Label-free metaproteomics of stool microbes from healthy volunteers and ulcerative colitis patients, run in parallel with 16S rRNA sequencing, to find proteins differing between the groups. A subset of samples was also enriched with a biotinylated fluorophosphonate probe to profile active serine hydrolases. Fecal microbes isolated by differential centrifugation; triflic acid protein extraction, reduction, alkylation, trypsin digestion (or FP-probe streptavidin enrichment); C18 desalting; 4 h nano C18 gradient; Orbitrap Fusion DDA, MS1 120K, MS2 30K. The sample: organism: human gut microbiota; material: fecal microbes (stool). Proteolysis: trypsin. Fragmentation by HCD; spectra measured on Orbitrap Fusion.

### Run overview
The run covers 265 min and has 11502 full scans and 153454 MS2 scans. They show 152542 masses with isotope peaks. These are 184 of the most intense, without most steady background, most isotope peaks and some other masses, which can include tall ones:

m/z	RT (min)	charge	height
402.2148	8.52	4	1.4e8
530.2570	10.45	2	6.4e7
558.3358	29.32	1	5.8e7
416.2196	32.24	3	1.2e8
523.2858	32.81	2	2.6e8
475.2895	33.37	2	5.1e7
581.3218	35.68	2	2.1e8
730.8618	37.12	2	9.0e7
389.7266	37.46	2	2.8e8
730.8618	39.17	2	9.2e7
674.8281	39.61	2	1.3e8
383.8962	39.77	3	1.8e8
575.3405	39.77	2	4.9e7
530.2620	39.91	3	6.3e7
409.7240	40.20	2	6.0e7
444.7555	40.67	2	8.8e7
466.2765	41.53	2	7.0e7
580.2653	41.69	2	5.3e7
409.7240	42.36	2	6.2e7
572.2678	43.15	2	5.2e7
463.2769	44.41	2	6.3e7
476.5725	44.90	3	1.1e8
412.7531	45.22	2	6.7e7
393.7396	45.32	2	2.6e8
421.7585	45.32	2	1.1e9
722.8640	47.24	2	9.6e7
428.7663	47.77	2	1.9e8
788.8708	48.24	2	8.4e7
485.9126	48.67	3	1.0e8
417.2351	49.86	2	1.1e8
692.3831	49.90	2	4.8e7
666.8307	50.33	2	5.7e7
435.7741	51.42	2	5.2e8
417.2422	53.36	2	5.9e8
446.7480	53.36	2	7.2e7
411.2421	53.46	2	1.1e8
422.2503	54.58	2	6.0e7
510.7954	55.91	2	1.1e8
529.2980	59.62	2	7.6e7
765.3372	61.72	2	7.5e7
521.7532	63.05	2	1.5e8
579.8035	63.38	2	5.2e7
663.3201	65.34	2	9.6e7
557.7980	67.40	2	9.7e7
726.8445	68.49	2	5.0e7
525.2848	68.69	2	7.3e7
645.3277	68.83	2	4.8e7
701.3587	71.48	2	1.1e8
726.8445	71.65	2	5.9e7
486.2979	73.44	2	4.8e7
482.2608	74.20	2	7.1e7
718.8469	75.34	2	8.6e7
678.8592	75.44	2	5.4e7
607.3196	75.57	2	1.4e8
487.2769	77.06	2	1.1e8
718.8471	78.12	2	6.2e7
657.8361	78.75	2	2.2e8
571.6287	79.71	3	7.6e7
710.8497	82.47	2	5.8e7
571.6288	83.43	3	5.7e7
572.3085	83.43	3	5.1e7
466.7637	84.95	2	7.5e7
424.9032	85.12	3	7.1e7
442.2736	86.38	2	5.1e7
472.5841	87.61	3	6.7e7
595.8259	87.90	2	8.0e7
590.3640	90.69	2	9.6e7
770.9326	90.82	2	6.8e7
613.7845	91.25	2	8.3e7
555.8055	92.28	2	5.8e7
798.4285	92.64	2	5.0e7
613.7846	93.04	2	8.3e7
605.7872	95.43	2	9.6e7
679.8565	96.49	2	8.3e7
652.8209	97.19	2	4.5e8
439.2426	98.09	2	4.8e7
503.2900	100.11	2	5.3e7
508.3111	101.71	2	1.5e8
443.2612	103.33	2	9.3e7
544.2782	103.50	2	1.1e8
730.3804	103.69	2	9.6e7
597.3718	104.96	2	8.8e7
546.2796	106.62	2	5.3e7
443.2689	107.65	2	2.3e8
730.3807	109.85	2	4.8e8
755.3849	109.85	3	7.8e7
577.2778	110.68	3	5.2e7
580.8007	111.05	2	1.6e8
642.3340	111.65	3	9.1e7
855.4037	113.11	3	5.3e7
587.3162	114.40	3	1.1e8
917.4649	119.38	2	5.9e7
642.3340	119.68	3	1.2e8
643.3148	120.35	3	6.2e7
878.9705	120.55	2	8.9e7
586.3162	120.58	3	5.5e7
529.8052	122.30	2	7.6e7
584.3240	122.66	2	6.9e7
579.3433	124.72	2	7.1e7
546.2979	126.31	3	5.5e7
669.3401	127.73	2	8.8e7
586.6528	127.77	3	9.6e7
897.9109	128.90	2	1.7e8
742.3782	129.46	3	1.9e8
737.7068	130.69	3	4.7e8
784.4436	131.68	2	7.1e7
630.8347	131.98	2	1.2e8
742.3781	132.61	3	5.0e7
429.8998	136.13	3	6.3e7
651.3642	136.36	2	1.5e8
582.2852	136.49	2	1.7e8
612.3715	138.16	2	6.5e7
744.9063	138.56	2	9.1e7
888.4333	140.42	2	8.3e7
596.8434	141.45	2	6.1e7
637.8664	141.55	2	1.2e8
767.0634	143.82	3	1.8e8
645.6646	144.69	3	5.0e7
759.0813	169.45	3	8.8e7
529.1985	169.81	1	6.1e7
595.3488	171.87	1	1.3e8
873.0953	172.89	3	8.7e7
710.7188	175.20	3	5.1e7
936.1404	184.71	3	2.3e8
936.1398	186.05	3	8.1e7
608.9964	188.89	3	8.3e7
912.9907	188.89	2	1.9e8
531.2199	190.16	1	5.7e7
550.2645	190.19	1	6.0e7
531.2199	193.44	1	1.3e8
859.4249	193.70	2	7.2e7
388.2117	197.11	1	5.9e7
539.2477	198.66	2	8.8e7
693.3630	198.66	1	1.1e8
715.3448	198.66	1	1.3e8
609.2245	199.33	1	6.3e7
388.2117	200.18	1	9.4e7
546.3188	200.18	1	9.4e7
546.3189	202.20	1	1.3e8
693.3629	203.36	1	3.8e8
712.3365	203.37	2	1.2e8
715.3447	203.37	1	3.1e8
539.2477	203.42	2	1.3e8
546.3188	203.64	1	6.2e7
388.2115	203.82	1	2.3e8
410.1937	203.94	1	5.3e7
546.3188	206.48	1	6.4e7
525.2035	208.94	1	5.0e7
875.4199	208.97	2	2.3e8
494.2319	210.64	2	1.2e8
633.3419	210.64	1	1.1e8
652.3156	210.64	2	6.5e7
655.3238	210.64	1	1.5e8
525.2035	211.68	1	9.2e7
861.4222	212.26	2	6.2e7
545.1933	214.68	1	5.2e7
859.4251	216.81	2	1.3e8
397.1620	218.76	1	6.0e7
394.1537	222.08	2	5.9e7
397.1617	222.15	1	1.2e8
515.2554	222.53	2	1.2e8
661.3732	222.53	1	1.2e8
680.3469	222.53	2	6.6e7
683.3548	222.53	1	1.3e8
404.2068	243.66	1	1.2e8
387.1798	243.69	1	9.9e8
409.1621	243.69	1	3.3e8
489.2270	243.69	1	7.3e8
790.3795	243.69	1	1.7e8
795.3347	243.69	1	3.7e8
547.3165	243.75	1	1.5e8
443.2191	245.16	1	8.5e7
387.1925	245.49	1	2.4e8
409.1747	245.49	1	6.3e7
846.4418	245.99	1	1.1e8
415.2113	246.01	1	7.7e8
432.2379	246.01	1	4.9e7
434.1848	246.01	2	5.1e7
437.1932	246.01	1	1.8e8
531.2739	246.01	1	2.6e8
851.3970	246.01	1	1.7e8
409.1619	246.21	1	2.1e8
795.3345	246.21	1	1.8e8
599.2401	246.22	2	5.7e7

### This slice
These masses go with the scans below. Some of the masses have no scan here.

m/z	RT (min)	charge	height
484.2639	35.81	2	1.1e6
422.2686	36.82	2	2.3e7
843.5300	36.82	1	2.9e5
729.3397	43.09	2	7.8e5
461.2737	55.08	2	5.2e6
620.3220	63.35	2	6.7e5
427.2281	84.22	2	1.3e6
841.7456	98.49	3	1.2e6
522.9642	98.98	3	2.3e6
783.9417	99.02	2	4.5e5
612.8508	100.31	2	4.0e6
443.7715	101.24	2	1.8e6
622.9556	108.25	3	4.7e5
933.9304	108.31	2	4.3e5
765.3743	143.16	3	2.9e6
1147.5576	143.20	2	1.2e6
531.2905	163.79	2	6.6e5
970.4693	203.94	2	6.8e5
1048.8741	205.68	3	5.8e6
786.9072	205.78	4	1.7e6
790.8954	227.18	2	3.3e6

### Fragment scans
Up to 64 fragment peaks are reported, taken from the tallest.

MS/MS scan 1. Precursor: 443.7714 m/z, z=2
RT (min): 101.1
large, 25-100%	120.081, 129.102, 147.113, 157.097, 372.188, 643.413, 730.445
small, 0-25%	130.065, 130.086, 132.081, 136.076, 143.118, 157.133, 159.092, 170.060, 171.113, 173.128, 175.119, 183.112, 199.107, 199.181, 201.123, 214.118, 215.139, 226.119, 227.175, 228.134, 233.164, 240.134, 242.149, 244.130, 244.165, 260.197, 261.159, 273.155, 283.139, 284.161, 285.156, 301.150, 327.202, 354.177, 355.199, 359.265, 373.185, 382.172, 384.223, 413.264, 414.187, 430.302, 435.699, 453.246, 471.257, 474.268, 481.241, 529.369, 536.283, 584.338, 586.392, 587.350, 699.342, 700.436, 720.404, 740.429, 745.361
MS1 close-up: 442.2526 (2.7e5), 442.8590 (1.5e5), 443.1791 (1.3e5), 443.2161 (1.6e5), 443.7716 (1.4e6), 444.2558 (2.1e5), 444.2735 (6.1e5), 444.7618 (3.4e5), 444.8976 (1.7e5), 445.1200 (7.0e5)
Annotation:
147.113	y1 +K
260.197	y2 +I
359.265	y3 +V
430.302	y4 +A
529.369	y5 +V
586.392	y6 +G
643.413	y7 +G
730.445	y8 +S
157.097	b1 +(carb)-L
244.130	b2 +S
301.150	b3 +G
740.429	b8
130.086	y1-NH3
226.119	b2-H2O
283.139	b3-H2O
129.102	a1
273.155	a3
143.118	internal-VA-CO
171.113	internal-VA
214.118	internal-GGV
228.134	internal-GVA
285.156	internal-GGVA
327.202	internal-GVAV
Peptide call: (carb)-LSGGVAVIK 80%; or (carb)-LSGGVAVLK 10%
The I/L forms fit the peaks equally well.

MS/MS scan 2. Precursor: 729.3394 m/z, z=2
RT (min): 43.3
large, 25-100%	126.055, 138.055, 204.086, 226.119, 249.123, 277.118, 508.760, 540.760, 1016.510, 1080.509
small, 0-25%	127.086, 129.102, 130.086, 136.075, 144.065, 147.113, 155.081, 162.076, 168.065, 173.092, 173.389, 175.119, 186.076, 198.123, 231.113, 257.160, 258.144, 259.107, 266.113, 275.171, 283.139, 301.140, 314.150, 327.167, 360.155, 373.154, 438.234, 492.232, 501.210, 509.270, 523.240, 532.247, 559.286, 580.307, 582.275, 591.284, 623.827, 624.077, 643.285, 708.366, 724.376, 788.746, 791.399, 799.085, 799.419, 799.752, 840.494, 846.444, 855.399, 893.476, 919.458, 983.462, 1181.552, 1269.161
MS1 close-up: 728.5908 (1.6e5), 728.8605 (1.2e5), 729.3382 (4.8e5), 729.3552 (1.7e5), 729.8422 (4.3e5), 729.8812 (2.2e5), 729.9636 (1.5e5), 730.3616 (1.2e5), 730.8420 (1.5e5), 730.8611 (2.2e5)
Annotation:
147.113	y1 +K
275.171	y2 +Q
438.234	y3 +Y
509.270	y4 +A
580.307	y5 +A
708.366	y6 +Q
855.399	y7 +M(ox)
983.462	y8 +Q
492.232	y8^2
1080.509	y9 +P
540.760	y9^2
1181.552	y10 +T
591.284	y10^2
277.118	b2 +EF
129.102	y1-H2O
130.086	y1-NH3
257.160	y2-H2O
258.144	y2-NH3
791.399	y7-CH4SO
919.458	y8-CH4SO
1016.510	y9-CH4SO
508.760	y9-CH4SO^2
532.247	y9-NH3^2
559.286	y10-CH4SO^2
582.275	y10-H2O^2
259.107	b2-H2O
360.155	b3-H2O
249.123	a2
198.123	internal-PQ-CO
226.119	internal-PQ
327.167	internal-TPQ
373.154	internal-PQM(ox)
501.210	internal-PQM(ox)Q
643.285	internal-PQM(ox)QAA
136.075	Imm-Y
Peptide call: EFTPQM(ox)QAAYQK 99%

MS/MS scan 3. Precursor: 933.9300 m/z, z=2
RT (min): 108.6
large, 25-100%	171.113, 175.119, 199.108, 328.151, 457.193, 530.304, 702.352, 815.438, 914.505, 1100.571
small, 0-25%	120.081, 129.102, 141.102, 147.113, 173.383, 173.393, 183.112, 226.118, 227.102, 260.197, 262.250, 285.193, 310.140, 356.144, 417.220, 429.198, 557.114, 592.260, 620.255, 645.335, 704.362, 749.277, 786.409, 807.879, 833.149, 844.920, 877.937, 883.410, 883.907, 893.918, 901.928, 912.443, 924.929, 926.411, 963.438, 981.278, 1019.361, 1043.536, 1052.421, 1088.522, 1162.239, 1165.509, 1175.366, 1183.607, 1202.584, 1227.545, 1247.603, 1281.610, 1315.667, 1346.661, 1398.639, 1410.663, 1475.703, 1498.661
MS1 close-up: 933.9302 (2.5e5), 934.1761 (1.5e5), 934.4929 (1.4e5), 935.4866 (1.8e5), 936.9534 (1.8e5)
Annotation:
175.119	y1 +R
417.220	y3 +NQ
530.304	y4 +L
645.335	y5 +D
702.352	y6 +G
815.438	y7 +I
914.505	y8 +V
1100.571	y10 +GE
1247.603	y11 +M(ox)
1410.663	y12 +Y
883.410	y15^2 +PEE
199.108	b2 +TP
328.151	b3 +E
457.193	b4 +E
620.255	b5 +Y
1052.421	b9
1165.509	b10 +I
1183.607	y11-CH4SO
1346.661	y12-CH4SO
1475.703	y13-CH4SO
310.140	b3-H2O
749.277	b6-H2O
171.113	a2
429.198	a4
592.260	a5
901.928	p-CH4SO^2
924.929	p-H2O^2
227.102	internal-PE
356.144	internal-PEE
883.907	y15^2 iso1
Peptide call: TPEEYM(ox)GEVIGDLNQR 99%

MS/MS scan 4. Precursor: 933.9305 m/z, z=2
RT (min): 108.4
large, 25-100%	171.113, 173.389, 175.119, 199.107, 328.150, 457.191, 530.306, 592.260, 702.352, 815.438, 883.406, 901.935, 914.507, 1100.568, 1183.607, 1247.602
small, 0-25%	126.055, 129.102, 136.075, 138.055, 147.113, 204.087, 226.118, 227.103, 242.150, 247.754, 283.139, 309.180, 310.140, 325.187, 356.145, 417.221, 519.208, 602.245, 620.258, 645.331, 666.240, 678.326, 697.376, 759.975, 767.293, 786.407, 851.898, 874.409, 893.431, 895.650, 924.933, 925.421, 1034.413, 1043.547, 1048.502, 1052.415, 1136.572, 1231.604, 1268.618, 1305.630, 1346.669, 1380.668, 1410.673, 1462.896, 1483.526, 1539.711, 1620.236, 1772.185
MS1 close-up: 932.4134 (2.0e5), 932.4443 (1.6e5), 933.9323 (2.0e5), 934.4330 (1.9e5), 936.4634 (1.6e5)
The same precursor as scan 3 and at about the same time. The peaks in common include scan 3's y5, y6, y7, y8, y10, y11, y12 and y15^2.
Annotation:
175.119	y1 +R
417.221	y3 +NQ
530.306	y4 +L
645.331	y5 +D
702.352	y6 +G
815.438	y7 +I
914.507	y8 +V
1043.547	y9 +E
1100.568	y10 +G
1247.602	y11 +M(ox)
1410.673	y12 +Y
1539.711	y13 +E
883.406	y15^2 +PE
199.107	b2 +TP
328.150	b3 +E
457.191	b4 +E
620.258	b5 +Y
767.293	b6 +M(ox)
1052.415	b9 +GEV
1183.607	y11-CH4SO
1346.669	y12-CH4SO
874.409	y15-H2O^2
310.140	b3-H2O
602.245	b5-H2O
1034.413	b9-H2O
171.113	a2
592.260	a5
901.935	p-CH4SO^2
924.933	p-H2O^2
925.421	p-NH3^2
227.103	internal-PE
356.145	internal-PEE
519.208	internal-PEEY
666.240	internal-PEEYM(ox)
136.075	Imm-Y
Peptide call: TPEEYM(ox)GEVIGDLNQR 99%

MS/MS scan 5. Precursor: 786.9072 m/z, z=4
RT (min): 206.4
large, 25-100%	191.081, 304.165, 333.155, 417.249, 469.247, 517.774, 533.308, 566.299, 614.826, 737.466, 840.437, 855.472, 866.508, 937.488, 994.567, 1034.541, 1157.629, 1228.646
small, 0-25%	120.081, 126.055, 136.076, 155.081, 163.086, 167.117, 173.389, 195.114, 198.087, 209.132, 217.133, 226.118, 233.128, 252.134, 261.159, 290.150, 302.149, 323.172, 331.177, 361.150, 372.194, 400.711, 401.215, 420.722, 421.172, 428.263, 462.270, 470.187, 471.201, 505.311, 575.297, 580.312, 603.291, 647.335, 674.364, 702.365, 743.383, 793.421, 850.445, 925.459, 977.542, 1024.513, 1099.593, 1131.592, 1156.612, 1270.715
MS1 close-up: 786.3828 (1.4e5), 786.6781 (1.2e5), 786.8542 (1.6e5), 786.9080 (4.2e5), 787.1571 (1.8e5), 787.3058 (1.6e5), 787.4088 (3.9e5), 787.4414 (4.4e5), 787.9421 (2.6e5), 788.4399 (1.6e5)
Annotation:
743.383	y7
372.194	y7^2
840.437	y8 +P
420.722	y8^2
937.488	y9 +P
469.247	y9^2
1034.541	y10 +P
517.774	y10^2
1131.592	y11 +P
566.299	y11^2
1228.646	y12 +P
614.826	y12^2
198.087	b2 +(carb)-GP
361.150	b3 +Y
333.155	a3
252.134	internal-PPG
302.149	internal-PFG
304.165	internal-GFV
323.172	internal-PPQ
401.215	internal-PGFV
462.270	internal-PPGPL
533.308	internal-PPGPLA
603.291	internal-PFGPGF
120.081	Imm-F
136.076	Imm-Y
Peptide call: (carb)-GPYPPGPLAPPQPFGPGFVPPPPPPPYGPGR 35%; or anything else 65%

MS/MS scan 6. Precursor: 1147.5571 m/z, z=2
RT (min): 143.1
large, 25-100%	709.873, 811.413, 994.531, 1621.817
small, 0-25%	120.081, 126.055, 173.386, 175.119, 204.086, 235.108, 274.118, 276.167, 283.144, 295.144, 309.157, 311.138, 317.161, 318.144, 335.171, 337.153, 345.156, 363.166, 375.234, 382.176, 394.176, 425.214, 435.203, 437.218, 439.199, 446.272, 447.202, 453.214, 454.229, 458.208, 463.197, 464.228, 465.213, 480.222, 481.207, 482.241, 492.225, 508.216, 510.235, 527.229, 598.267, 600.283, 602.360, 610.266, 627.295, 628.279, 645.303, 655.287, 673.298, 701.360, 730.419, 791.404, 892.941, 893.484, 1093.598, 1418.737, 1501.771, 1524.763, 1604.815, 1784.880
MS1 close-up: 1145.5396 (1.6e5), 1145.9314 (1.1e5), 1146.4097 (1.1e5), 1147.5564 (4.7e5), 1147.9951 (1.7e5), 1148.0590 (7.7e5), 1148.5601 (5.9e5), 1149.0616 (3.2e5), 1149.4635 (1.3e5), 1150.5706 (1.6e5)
Annotation:
175.119	y1 +R
276.167	y2 +T
375.234	y3 +V
446.272	y4 +A
602.360	y6 +GV
730.419	y7 +Q
893.484	y8 +Y
994.531	y9 +T
1093.598	y10 +V
1524.763	y13 +GGN(hexnac)
1621.817	y14 +P
811.413	y14^2
1784.880	y15 +Y
892.941	y15^2
363.166	b4
510.235	b5 +F
673.298	b6 +Y
345.156	b4-H2O
492.225	b5-H2O
655.287	b6-H2O
335.171	a4
482.241	a5
645.303	a6
235.108	internal-SF
283.144	internal-FY-CO
295.144	internal-FF
311.138	internal-FY
318.144	internal-YPG
382.176	internal-SFF
439.199	internal-GSFF
458.208	internal-FFY
465.213	internal-FYPG
120.081	Imm-F
Peptide call: AGSFFYPGGN(hexnac)VTYQGVAVTR 85%; or anything else 15%

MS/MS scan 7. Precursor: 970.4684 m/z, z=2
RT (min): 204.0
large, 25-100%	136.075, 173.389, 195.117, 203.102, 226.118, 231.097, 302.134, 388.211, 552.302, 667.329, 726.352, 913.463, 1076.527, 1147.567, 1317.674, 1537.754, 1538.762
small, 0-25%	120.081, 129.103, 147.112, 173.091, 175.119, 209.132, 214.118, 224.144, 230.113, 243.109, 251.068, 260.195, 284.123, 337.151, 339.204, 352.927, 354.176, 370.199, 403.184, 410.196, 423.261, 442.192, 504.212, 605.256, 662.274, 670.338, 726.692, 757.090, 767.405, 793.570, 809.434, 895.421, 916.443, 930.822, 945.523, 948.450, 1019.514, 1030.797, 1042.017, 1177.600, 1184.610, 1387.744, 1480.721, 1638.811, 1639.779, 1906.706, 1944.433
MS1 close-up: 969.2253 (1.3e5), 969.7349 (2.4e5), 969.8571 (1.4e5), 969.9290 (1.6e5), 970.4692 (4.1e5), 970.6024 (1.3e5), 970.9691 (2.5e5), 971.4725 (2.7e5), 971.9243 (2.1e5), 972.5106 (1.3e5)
Annotation:
147.112	y1 +K
260.195	y2 +L
1147.567	y9
1317.674	y11 +GL
1480.721	y12 +Y
1537.754	y13 +G
1638.811	y14 +T
231.097	b2 +TE
302.134	b3 +A
403.184	b4 +T
129.103	y1-H2O
284.123	b3-H2O
442.192	b5-H2O
605.256	b6-H2O
662.274	b7-H2O
203.102	a2
230.113	internal-ATG
136.075	Imm-Y
1538.762	y13 iso1
Peptide call: TEATGYGLLYLTDEMLK with a sodium ion in place of a proton (+21.982 Da) (unlocalised) 90%

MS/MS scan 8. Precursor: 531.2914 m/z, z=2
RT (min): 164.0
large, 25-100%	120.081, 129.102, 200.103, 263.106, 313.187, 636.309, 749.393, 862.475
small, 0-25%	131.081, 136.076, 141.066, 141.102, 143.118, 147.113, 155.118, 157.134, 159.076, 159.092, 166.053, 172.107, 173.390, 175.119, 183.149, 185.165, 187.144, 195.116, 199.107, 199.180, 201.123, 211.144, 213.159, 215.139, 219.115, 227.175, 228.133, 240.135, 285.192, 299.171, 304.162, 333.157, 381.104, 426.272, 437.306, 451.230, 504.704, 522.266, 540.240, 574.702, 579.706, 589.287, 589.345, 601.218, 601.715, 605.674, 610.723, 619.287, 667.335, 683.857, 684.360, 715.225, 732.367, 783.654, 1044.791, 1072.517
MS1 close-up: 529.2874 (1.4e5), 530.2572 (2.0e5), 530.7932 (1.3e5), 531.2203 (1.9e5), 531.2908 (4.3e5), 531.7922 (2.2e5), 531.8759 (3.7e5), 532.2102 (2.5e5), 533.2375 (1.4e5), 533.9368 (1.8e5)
Annotation:
175.119	y1 +R
304.162	y2 +E
451.230	y3 +F
522.266	y4 +A
636.309	y5 +N
749.393	y6 +L
862.475	y7 +I
200.103	b2 +(carb)-GV
313.187	b3 +I
426.272	b4 +L
619.287	y5-NH3
732.367	y6-NH3
172.107	a2
285.192	a3
185.165	internal-VI-CO
199.180	internal-IL-CO
213.159	internal-VI
219.115	internal-AF
227.175	internal-IL
228.133	internal-LN
299.171	internal-LNA
333.157	internal-NAF
120.081	Imm-F
Peptide call: (carb)-GVILNAFER 90%

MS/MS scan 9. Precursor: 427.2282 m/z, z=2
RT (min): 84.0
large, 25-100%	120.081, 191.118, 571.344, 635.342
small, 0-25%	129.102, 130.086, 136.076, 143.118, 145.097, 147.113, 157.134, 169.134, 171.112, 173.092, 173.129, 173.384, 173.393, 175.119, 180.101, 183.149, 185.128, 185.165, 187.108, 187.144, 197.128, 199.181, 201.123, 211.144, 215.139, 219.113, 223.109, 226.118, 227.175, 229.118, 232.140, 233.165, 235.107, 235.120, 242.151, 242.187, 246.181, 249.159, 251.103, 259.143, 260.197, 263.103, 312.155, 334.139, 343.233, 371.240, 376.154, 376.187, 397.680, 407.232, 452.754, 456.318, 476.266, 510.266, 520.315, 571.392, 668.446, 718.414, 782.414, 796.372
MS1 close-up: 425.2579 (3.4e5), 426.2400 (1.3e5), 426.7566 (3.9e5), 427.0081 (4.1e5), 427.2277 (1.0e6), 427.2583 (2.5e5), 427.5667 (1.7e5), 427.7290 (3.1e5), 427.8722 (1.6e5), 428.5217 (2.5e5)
Annotation:
147.113	y1 +K
260.197	y2 +L
407.232	y3 +M(ox)
520.315	y4 +L
635.342	y5 +D
782.414	y6 +F
219.113	b2 +AF
334.139	b3 +D
129.102	y1-H2O
130.086	y1-NH3
242.187	y2-H2O
343.233	y3-CH4SO
456.318	y4-CH4SO
571.344	y5-CH4SO
718.414	y6-CH4SO
191.118	a2
201.123	internal-DL-CO
229.118	internal-DL
235.107	internal-FD-CO
263.103	internal-FD
376.154	internal-DLM(ox)
376.187	internal-FDL
120.081	Imm-F
Peptide call: AFDLM(ox)LK 75%; or AFDIM(ox)LK 25%
The I/L forms fit the peaks equally well.

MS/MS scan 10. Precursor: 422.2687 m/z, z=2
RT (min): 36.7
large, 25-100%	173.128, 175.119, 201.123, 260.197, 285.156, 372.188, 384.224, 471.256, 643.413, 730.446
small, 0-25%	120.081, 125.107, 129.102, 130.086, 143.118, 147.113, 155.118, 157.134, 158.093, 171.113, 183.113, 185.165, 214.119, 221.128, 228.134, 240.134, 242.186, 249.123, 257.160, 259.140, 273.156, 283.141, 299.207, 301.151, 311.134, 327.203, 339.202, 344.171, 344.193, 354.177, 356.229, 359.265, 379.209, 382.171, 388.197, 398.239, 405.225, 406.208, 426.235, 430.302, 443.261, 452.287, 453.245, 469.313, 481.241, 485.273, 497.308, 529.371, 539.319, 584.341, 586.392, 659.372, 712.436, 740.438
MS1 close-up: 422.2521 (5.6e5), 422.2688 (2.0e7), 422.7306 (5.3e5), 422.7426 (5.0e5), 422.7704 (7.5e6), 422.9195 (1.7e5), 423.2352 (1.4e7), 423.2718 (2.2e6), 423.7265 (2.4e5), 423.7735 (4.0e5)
Annotation:
147.113	y1 +K
260.197	y2 +I
359.265	y3 +V
430.302	y4 +A
529.371	y5 +V
586.392	y6 +G
643.413	y7 +G
730.446	y8 +S
201.123	b2 +LS
485.273	b6
584.341	b7 +V
129.102	y1-H2O
130.086	y1-NH3
242.186	y2-H2O
712.436	y8-H2O
183.113	b2-H2O
240.134	b3-H2O
173.128	a2
143.118	internal-VA-CO
171.113	internal-VA
214.119	internal-GGV
228.134	internal-GVA
285.156	internal-GGVA
301.151	internal-SGGV
327.203	internal-GVAV
Peptide call: LSGGVAVIK 85%; or LSGGVAVLK 10%
The I/L forms fit the peaks equally well.

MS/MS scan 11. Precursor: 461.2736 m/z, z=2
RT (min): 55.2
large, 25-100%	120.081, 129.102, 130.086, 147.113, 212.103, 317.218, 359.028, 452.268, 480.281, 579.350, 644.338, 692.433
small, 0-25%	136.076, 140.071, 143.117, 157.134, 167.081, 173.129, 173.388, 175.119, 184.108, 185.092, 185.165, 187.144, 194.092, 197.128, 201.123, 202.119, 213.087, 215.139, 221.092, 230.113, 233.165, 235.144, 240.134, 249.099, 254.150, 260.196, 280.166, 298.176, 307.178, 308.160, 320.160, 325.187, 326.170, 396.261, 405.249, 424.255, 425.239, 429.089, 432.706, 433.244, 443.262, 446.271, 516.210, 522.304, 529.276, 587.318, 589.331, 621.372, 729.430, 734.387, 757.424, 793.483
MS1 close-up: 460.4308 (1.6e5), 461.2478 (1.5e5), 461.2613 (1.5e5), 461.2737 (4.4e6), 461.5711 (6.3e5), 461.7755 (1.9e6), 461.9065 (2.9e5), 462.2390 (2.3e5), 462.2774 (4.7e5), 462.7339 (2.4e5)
Annotation:
147.113	y1 +K
260.196	y2 +L
317.218	y3 +G
480.281	y4 +Y
579.350	y5 +V
692.433	y6 +I
793.483	y7 +T
230.113	b2 +QT
129.102	y1-H2O
130.086	y1-NH3
212.103	b2-H2O
213.087	b2-NH3
325.187	b3-H2O
326.170	b3-NH3
424.255	b4-H2O
425.239	b4-NH3
587.318	b5-H2O
644.338	b6-H2O
757.424	b7-H2O
202.119	a2
452.268	p-H2O^2
187.144	internal-TI-CO
197.128	internal-TI-H2O
215.139	internal-TI
221.092	internal-YG
320.160	internal-VYG
433.244	internal-IVYG
136.076	Imm-Y
Peptide call: QTIVYGLK 99%

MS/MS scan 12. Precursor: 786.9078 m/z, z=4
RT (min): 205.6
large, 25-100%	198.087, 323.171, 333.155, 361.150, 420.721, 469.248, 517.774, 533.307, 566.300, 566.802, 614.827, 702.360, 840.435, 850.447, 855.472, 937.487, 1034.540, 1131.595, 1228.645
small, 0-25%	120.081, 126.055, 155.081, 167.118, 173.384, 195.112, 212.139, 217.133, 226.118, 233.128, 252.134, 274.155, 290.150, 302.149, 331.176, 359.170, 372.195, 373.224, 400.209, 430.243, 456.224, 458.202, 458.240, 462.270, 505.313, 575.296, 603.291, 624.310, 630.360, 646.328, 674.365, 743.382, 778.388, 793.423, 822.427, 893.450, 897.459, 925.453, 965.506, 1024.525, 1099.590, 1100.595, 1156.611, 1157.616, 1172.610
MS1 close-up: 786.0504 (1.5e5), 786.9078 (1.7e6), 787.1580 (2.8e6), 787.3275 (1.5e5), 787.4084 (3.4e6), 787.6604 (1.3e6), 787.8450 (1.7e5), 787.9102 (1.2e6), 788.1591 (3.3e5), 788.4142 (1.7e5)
Annotation:
646.328	y6
743.382	y7 +P
372.195	y7^2
840.435	y8 +P
420.721	y8^2
937.487	y9 +P
469.248	y9^2
1034.540	y10 +P
517.774	y10^2
1131.595	y11 +P
566.300	y11^2
1228.645	y12 +P
614.827	y12^2
965.506	y19^2
198.087	b2 +(carb)-GP
361.150	b3 +Y
458.202	b4 +P
893.450	b9
333.155	a3
155.081	internal-PG
167.118	internal-PP-CO
195.112	internal-PP
226.118	internal-PQ
252.134	internal-PPG
302.149	internal-PFG
323.171	internal-PPQ
359.170	internal-FGPG
456.224	internal-PFGPG
462.270	internal-PPGPL
533.307	internal-PPGPLA
603.291	internal-PFGPGF
624.310	internal-PPQPFG
120.081	Imm-F
566.802	y11^2 iso1
Peptide call: (carb)-GPYPPGPLAPPQPFGPGFVPPPPPPPYGPGR 40%; or anything else 60%

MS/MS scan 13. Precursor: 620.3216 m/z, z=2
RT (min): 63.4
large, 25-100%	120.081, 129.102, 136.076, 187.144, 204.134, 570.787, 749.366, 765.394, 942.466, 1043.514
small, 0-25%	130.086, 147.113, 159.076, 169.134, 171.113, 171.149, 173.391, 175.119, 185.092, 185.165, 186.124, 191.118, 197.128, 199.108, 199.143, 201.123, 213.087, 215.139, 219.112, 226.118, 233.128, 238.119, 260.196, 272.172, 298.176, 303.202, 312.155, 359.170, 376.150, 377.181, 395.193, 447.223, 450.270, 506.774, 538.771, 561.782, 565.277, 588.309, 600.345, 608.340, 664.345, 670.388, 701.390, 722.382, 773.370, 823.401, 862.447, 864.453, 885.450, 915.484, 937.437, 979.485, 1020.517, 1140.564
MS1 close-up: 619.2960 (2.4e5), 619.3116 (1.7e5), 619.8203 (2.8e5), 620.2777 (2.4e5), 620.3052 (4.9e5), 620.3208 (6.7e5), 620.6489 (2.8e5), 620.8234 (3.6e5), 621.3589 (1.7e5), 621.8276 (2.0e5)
Annotation:
147.113	y1 +K
204.134	y2 +G
303.202	y3 +V
450.270	y4 +F
608.340	y6 +GT
722.382	y7 +N
885.450	y8 +Y
942.466	y9 +G
1043.514	y10 +T
1140.564	y11 +P
570.787	y11^2
197.128	b2 +VP
298.176	b3 +T
937.437	b9
129.102	y1-H2O
130.086	y1-NH3
186.124	y2-H2O
561.782	y11-H2O^2
169.134	a2
159.076	internal-TG
171.113	internal-PT-CO
199.108	internal-PT
120.081	Imm-F
136.076	Imm-Y
Peptide call: VPTGYNGTFVGK 99%

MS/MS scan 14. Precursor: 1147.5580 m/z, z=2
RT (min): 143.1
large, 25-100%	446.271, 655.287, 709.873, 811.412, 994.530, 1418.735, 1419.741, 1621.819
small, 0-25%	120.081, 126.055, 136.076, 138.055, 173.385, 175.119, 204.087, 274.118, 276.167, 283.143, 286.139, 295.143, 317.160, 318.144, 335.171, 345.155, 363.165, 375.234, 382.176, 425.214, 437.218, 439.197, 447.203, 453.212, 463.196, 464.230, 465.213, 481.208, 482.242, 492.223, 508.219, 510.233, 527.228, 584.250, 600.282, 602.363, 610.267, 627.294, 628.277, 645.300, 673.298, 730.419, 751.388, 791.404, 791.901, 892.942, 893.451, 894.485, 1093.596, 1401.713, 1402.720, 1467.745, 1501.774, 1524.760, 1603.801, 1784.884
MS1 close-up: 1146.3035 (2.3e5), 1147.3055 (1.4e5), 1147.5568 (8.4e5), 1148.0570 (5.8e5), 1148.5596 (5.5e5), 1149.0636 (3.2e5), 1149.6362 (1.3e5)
Same precursor as scan 6 and at about the same time. Shared peaks include that scan's y7, y9, y10, y13, y14, y14^2, y15 and y15^2.
Annotation:
175.119	y1 +R
276.167	y2 +T
375.234	y3 +V
446.271	y4 +A
602.363	y6 +GV
730.419	y7 +Q
994.530	y9 +TY
1093.596	y10 +V
1467.745	y12 +GN(hexnac)
1524.760	y13 +G
1621.819	y14 +P
811.412	y14^2
1784.884	y15 +Y
892.942	y15^2
363.165	b4
510.233	b5 +F
673.298	b6 +Y
1603.801	y14-H2O
345.155	b4-H2O
492.223	b5-H2O
655.287	b6-H2O
335.171	a4
482.242	a5
645.300	a6
295.143	internal-FF
318.144	internal-YPG
382.176	internal-SFF
439.197	internal-GSFF
465.213	internal-FYPG
120.081	Imm-F
136.076	Imm-Y
893.451	y15^2 iso1
Peptide call: AGSFFYPGGN(hexnac)VTYQGVAVTR 90%

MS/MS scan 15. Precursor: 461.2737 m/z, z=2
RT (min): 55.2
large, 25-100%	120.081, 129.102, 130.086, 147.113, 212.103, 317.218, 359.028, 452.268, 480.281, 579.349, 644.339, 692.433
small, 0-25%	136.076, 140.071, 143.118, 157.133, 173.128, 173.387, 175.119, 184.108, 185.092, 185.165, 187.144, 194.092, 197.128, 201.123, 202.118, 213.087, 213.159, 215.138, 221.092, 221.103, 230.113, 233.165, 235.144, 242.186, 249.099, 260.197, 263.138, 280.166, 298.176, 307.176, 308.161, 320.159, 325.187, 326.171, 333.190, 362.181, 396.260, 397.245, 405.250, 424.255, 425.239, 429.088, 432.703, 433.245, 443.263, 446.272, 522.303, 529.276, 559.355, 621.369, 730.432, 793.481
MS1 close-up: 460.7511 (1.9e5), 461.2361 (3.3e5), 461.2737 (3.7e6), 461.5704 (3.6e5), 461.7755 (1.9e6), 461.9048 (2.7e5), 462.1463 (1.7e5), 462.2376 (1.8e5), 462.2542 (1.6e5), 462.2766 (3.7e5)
The same precursor as scan 11 and at about the same time. Shared peaks include scan 11's b2, y1, y2, y3, y4, y5, y6 and y7.
Annotation:
147.113	y1 +K
260.197	y2 +L
317.218	y3 +G
480.281	y4 +Y
579.349	y5 +V
692.433	y6 +I
793.481	y7 +T
397.245	y7^2
230.113	b2 +QT
129.102	y1-H2O
130.086	y1-NH3
242.186	y2-H2O
212.103	b2-H2O
213.087	b2-NH3
325.187	b3-H2O
326.171	b3-NH3
424.255	b4-H2O
425.239	b4-NH3
644.339	b6-H2O
202.118	a2
452.268	p-H2O^2
185.165	internal-IV-CO
187.144	internal-TI-CO
197.128	internal-TI-H2O
213.159	internal-IV
215.138	internal-TI
221.092	internal-YG
235.144	internal-VY-CO
263.138	internal-VY
320.159	internal-VYG
433.245	internal-IVYG
136.076	Imm-Y
Peptide call: QTIVYGLK 99%

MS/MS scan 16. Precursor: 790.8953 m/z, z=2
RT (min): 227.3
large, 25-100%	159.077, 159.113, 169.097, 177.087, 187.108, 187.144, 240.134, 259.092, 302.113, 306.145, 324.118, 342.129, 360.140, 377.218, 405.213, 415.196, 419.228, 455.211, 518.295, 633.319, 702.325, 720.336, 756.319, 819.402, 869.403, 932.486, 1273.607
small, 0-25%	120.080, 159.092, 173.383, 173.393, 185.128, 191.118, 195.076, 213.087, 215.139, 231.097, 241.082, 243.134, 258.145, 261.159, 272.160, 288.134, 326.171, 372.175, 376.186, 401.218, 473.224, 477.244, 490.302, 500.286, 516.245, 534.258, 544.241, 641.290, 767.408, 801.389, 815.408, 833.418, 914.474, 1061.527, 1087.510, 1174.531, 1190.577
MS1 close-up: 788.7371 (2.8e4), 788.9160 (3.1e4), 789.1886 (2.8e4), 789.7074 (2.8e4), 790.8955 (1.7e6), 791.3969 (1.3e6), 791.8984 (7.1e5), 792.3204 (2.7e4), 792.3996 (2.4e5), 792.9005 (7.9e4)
Annotation:
177.087	y2 +AS
187.108	b2 +VS
258.145	b3 +A
405.213	b4 +F
518.295	b5 +I
633.319	b6 +D
819.402	b7 +W
932.486	b8 +I
1061.527	b9 +E
1190.577	b10 +E
159.077	y2-H2O
272.160	y3-H2O
169.097	b2-H2O
240.134	b3-H2O
500.286	b5-H2O
801.389	b7-H2O
914.474	b8-H2O
1273.607	b11-H2O
159.113	a2
377.218	a4
490.302	a5
185.128	internal-IA
187.144	internal-TI-CO
213.087	internal-ET-H2O
215.139	internal-TI
231.097	internal-ET
241.082	internal-EE-H2O
243.134	internal-IE
259.092	internal-EE
261.159	internal-FI
288.134	internal-SAF-H2O
302.113	internal-DW
306.145	internal-SAF
342.129	internal-EET-H2O
360.140	internal-EET
372.175	internal-IEE
376.186	internal-FID
415.196	internal-IDW
419.228	internal-SAFI
473.224	internal-IEET
544.241	internal-DWIE
120.080	Imm-F
159.092	Imm-W
Peptide call: VSAFIDWIEETIAS 99%

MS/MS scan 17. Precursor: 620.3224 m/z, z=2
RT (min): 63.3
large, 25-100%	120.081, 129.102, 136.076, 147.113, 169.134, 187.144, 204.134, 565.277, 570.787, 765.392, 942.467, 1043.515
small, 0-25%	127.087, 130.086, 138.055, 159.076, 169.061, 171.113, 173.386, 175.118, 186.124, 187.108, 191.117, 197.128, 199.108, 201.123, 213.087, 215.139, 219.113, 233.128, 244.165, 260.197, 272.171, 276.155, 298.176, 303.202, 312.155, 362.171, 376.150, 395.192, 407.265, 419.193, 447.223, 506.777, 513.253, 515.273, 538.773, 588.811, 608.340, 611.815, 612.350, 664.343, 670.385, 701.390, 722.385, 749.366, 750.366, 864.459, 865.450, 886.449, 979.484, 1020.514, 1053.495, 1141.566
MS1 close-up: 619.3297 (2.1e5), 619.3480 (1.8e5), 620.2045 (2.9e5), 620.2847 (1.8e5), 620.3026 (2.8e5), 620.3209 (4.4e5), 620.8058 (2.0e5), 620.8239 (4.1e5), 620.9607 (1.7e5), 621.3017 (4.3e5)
The same precursor as scan 13 and at about the same time. The peaks in common include that scan's y1, y2, y3, y6, y7, y9, y10 and y11^2.
Annotation:
147.113	y1 +K
204.134	y2 +G
303.202	y3 +V
608.340	y6 +GTF
722.385	y7 +N
942.467	y9 +GY
1043.515	y10 +T
570.787	y11^2 +P
197.128	b2 +VP
298.176	b3 +T
129.102	y1-H2O
130.086	y1-NH3
186.124	y2-H2O
187.108	y2-NH3
513.253	y10-H2O^2
169.134	a2
611.815	p-NH3^2
159.076	internal-TG
171.113	internal-PT-CO
199.108	internal-PT
419.193	internal-PTGY
120.081	Imm-F
136.076	Imm-Y
Peptide call: VPTGYNGTFVGK 99%

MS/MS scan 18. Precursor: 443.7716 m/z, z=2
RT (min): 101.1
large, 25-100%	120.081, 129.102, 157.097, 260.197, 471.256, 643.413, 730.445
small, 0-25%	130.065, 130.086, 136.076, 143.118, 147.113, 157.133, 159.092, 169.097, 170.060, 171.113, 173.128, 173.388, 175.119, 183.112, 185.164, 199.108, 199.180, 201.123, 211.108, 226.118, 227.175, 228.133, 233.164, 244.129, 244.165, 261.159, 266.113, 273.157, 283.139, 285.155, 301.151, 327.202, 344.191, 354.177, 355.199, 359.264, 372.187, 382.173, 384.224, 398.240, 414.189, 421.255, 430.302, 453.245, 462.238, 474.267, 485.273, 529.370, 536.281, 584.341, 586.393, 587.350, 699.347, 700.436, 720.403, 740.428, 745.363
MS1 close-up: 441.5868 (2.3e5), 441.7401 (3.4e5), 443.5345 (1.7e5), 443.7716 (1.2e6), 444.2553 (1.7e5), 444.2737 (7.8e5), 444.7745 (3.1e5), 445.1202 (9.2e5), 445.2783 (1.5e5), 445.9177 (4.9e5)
Relative to scan 10, the neutral mass is about 43.01 Da heavier. Recurring here: that scan's y1, y2, y3, y4, y5, y6, y7 and y8. Moved by the same mass: that scan's b2 to 244.129.
Annotation:
147.113	y1 +K
260.197	y2 +I
359.264	y3 +V
430.302	y4 +A
529.370	y5 +V
586.393	y6 +G
643.413	y7 +G
730.445	y8 +S
157.097	b1 +(carb)-L
244.129	b2 +S
301.151	b3 +G
740.428	b8
130.086	y1-NH3
226.118	b2-H2O
283.139	b3-H2O
129.102	a1
273.157	a3
143.118	internal-VA-CO
171.113	internal-VA
228.133	internal-GVA
285.155	internal-GGVA
327.202	internal-GVAV
Peptide call: (carb)-LSGGVAVIK 80%; or (carb)-LSGGVAVLK 10%
The I/L forms fit the peaks equally well.

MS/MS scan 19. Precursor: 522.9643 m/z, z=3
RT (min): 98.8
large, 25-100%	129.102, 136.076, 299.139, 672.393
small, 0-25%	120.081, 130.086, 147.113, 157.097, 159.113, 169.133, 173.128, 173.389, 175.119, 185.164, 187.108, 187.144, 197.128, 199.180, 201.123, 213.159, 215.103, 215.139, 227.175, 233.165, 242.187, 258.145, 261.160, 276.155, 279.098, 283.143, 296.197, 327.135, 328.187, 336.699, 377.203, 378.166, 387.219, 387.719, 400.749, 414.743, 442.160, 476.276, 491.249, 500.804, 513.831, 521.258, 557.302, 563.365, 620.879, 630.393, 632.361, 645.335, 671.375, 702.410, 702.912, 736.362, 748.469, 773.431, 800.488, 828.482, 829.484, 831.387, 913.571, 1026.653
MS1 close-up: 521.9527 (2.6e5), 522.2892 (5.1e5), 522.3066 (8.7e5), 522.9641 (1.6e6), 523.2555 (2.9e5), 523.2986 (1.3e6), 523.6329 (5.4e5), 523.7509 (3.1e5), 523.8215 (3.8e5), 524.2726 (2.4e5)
Annotation:
147.113	y1 +K
276.155	y2 +E
377.203	y3 +T
476.276	y4 +V
672.393	y6 +PV
336.699	y6^2
800.488	y7 +K
400.749	y7^2
913.571	y8 +L
1026.653	y9 +I
513.831	y9^2
563.365	y10^2 +V
620.879	y11^2 +D
702.410	y12^2 +Y
327.135	b2 +YY
442.160	b3 +D
129.102	y1-H2O
130.086	y1-NH3
258.145	y2-H2O
328.187	y6-NH3^2
299.139	a2
169.133	internal-PV-CO
173.128	internal-VT-CO
185.164	internal-VI-CO
187.108	internal-DV-CO
197.128	internal-PV
199.180	internal-IL-CO
201.123	internal-VT
213.159	internal-VI
215.103	internal-DV
227.175	internal-IL
242.187	internal-LK
279.098	internal-YD
296.197	internal-PVV
378.166	internal-YDV
491.249	internal-YDVI
136.076	Imm-Y
702.912	y12^2 iso1
Peptide call: YYDVILKPVVTEK 99%

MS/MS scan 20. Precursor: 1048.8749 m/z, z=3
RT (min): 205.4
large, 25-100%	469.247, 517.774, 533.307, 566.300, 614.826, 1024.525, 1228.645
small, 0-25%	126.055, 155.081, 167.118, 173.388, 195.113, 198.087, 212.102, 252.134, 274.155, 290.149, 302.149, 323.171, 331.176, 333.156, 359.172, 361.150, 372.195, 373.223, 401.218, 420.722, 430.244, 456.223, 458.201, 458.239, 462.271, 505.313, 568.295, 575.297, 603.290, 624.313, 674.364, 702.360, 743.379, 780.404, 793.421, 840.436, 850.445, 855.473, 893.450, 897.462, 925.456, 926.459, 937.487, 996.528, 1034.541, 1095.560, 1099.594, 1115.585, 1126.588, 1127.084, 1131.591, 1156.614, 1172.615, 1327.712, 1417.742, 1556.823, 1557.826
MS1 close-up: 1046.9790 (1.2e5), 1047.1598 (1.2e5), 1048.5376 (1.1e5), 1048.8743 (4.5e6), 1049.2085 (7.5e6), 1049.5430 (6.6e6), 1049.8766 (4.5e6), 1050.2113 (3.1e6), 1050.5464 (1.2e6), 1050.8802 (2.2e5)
Annotation:
743.379	y7
372.195	y7^2
840.436	y8 +P
420.722	y8^2
937.487	y9 +P
469.247	y9^2
1034.541	y10 +P
517.774	y10^2
1131.591	y11 +P
566.300	y11^2
1228.645	y12 +P
614.826	y12^2
1327.712	y13 +V
1126.588	y22^2
198.087	b2 +(carb)-GP
361.150	b3 +Y
458.201	b4 +P
893.450	b9
333.156	a3
155.081	internal-PG
167.118	internal-PP-CO
195.113	internal-PP
212.102	internal-GPG
252.134	internal-PPG
302.149	internal-PFG
323.171	internal-PPQ
359.172	internal-FGPG
401.218	internal-PGFV
456.223	internal-PFGPG
462.271	internal-PPGPL
533.307	internal-PPGPLA
603.290	internal-PFGPGF
624.313	internal-PPQPFG
1127.084	y22^2 iso1
Peptide call: (carb)-GPYPPGPLAPPQPFGPGFVPPPPPPPYGPGR 40%; or anything else 60%

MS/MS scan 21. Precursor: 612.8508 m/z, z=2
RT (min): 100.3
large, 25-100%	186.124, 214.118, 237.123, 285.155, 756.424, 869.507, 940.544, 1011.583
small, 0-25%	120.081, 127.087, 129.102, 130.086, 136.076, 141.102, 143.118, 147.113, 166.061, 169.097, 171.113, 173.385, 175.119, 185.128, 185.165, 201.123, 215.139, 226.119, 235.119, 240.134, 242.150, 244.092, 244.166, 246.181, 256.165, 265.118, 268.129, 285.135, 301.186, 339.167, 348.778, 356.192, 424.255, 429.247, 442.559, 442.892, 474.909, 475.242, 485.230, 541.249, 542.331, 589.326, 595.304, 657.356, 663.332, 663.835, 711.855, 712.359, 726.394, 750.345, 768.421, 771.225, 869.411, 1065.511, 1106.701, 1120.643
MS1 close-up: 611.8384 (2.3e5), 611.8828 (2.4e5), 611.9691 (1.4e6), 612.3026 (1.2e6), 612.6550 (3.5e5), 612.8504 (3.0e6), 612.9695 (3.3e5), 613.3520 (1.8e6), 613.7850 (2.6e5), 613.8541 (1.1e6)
Annotation:
147.113	y1 +K
244.166	y2 +P
301.186	y3 +G
429.247	y4 +Q
542.331	y5 +L
657.356	y6 +D
756.424	y7 +V
869.507	y8 +L
940.544	y9 +A
1011.583	y10 +A
214.118	b2 +NV
285.155	b3 +A
356.192	b4 +A
129.102	y1-H2O
130.086	y1-NH3
268.129	b3-NH3
339.167	b4-NH3
186.124	a2
143.118	internal-VA-CO
171.113	internal-VA
185.128	internal-AL
242.150	internal-LQ
256.165	internal-AAL
Peptide call: NVAALVDLQGPK 99%

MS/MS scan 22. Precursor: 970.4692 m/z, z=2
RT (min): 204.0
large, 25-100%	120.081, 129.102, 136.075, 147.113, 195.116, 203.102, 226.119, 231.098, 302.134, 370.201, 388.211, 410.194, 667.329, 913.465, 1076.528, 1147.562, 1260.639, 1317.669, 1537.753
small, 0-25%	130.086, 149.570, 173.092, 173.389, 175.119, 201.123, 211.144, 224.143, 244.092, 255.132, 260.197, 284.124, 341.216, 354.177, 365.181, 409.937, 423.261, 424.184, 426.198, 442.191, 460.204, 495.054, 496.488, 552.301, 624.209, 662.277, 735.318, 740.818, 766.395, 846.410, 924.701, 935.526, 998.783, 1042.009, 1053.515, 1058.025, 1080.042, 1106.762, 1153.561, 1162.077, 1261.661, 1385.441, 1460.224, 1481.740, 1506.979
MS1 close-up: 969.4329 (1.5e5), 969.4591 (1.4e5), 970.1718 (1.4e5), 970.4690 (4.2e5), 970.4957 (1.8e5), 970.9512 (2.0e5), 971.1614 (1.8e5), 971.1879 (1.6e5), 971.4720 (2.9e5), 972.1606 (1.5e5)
Same precursor as scan 7 and at about the same time. The peaks in common include that scan's b2, b3, y1, y2, y9, y11 and y13.
Annotation:
147.113	y1 +K
260.197	y2 +L
1147.562	y9
1260.639	y10 +L
1317.669	y11 +G
1537.753	y13 +GY
231.098	b2 +TE
302.134	b3 +A
460.204	b5 +TG
129.102	y1-H2O
130.086	y1-NH3
846.410	y15-H2O^2
284.124	b3-H2O
442.191	b5-H2O
662.277	b7-H2O
203.102	a2
136.075	Imm-Y
Peptide call: TEATGYGLLYLTDEMLK and a sodium ion in place of a proton (+21.982 Da), position not fixed by the fragments 90%

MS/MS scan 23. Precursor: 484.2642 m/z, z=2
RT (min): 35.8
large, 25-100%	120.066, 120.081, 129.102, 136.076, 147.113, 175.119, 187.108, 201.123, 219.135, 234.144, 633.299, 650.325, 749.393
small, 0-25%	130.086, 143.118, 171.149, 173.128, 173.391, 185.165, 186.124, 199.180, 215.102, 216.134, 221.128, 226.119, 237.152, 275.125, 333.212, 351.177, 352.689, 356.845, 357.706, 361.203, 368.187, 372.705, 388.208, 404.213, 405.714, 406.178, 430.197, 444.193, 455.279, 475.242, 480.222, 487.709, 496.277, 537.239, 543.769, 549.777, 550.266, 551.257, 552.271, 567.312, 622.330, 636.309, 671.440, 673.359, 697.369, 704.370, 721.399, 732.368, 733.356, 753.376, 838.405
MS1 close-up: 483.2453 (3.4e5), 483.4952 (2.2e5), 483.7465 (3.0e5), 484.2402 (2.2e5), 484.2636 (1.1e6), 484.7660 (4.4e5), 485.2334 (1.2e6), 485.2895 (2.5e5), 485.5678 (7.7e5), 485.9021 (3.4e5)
Annotation:
120.066	y1 +T
219.135	y2 +V
351.177	b3 +VNH
480.222	b4 +E
537.239	b5 +G
650.325	b6 +L
749.393	b7 +V
201.123	y2-H2O
633.299	b6-NH3
732.368	b7-NH3
186.124	a2
622.330	a6
721.399	a7
Peptide call: VNHEGLVVT 99%

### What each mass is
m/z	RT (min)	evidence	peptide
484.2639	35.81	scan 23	VNHEGLVVT
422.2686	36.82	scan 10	LSGGVAVIK
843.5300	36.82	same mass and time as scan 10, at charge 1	LSGGVAVIK
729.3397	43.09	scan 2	EFTPQM(ox)QAAYQK
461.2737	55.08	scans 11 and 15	QTIVYGLK
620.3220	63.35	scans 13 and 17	VPTGYNGTFVGK
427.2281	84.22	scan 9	AFDLM(ox)LK (I or L uncertain)
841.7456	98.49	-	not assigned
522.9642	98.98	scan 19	YYDVILKPVVTEK
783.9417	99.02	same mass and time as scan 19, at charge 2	YYDVILKPVVTEK
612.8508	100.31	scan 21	NVAALVDLQGPK
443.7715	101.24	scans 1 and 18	(carb)-LSGGVAVIK (I or L uncertain)
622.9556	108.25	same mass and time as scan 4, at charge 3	TPEEYM(ox)GEVIGDLNQR
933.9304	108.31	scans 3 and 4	TPEEYM(ox)GEVIGDLNQR
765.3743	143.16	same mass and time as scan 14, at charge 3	AGSFFYPGGN(hexnac)VTYQGVAVTR
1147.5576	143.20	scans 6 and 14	AGSFFYPGGN(hexnac)VTYQGVAVTR
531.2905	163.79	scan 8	(carb)-GVILNAFER
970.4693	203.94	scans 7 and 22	TEATGYGLLYLTDEMLK, carrying a sodium ion in place of a proton (+21.982 Da) at an undetermined site
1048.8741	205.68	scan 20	(carb)-GPYPPGPLAPPQPFGPGFVPPPPPPPYGPGR (only a guess)
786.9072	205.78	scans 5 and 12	(carb)-GPYPPGPLAPPQPFGPGFVPPPPPPPYGPGR (only a guess)
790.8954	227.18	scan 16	VSAFIDWIEETIAS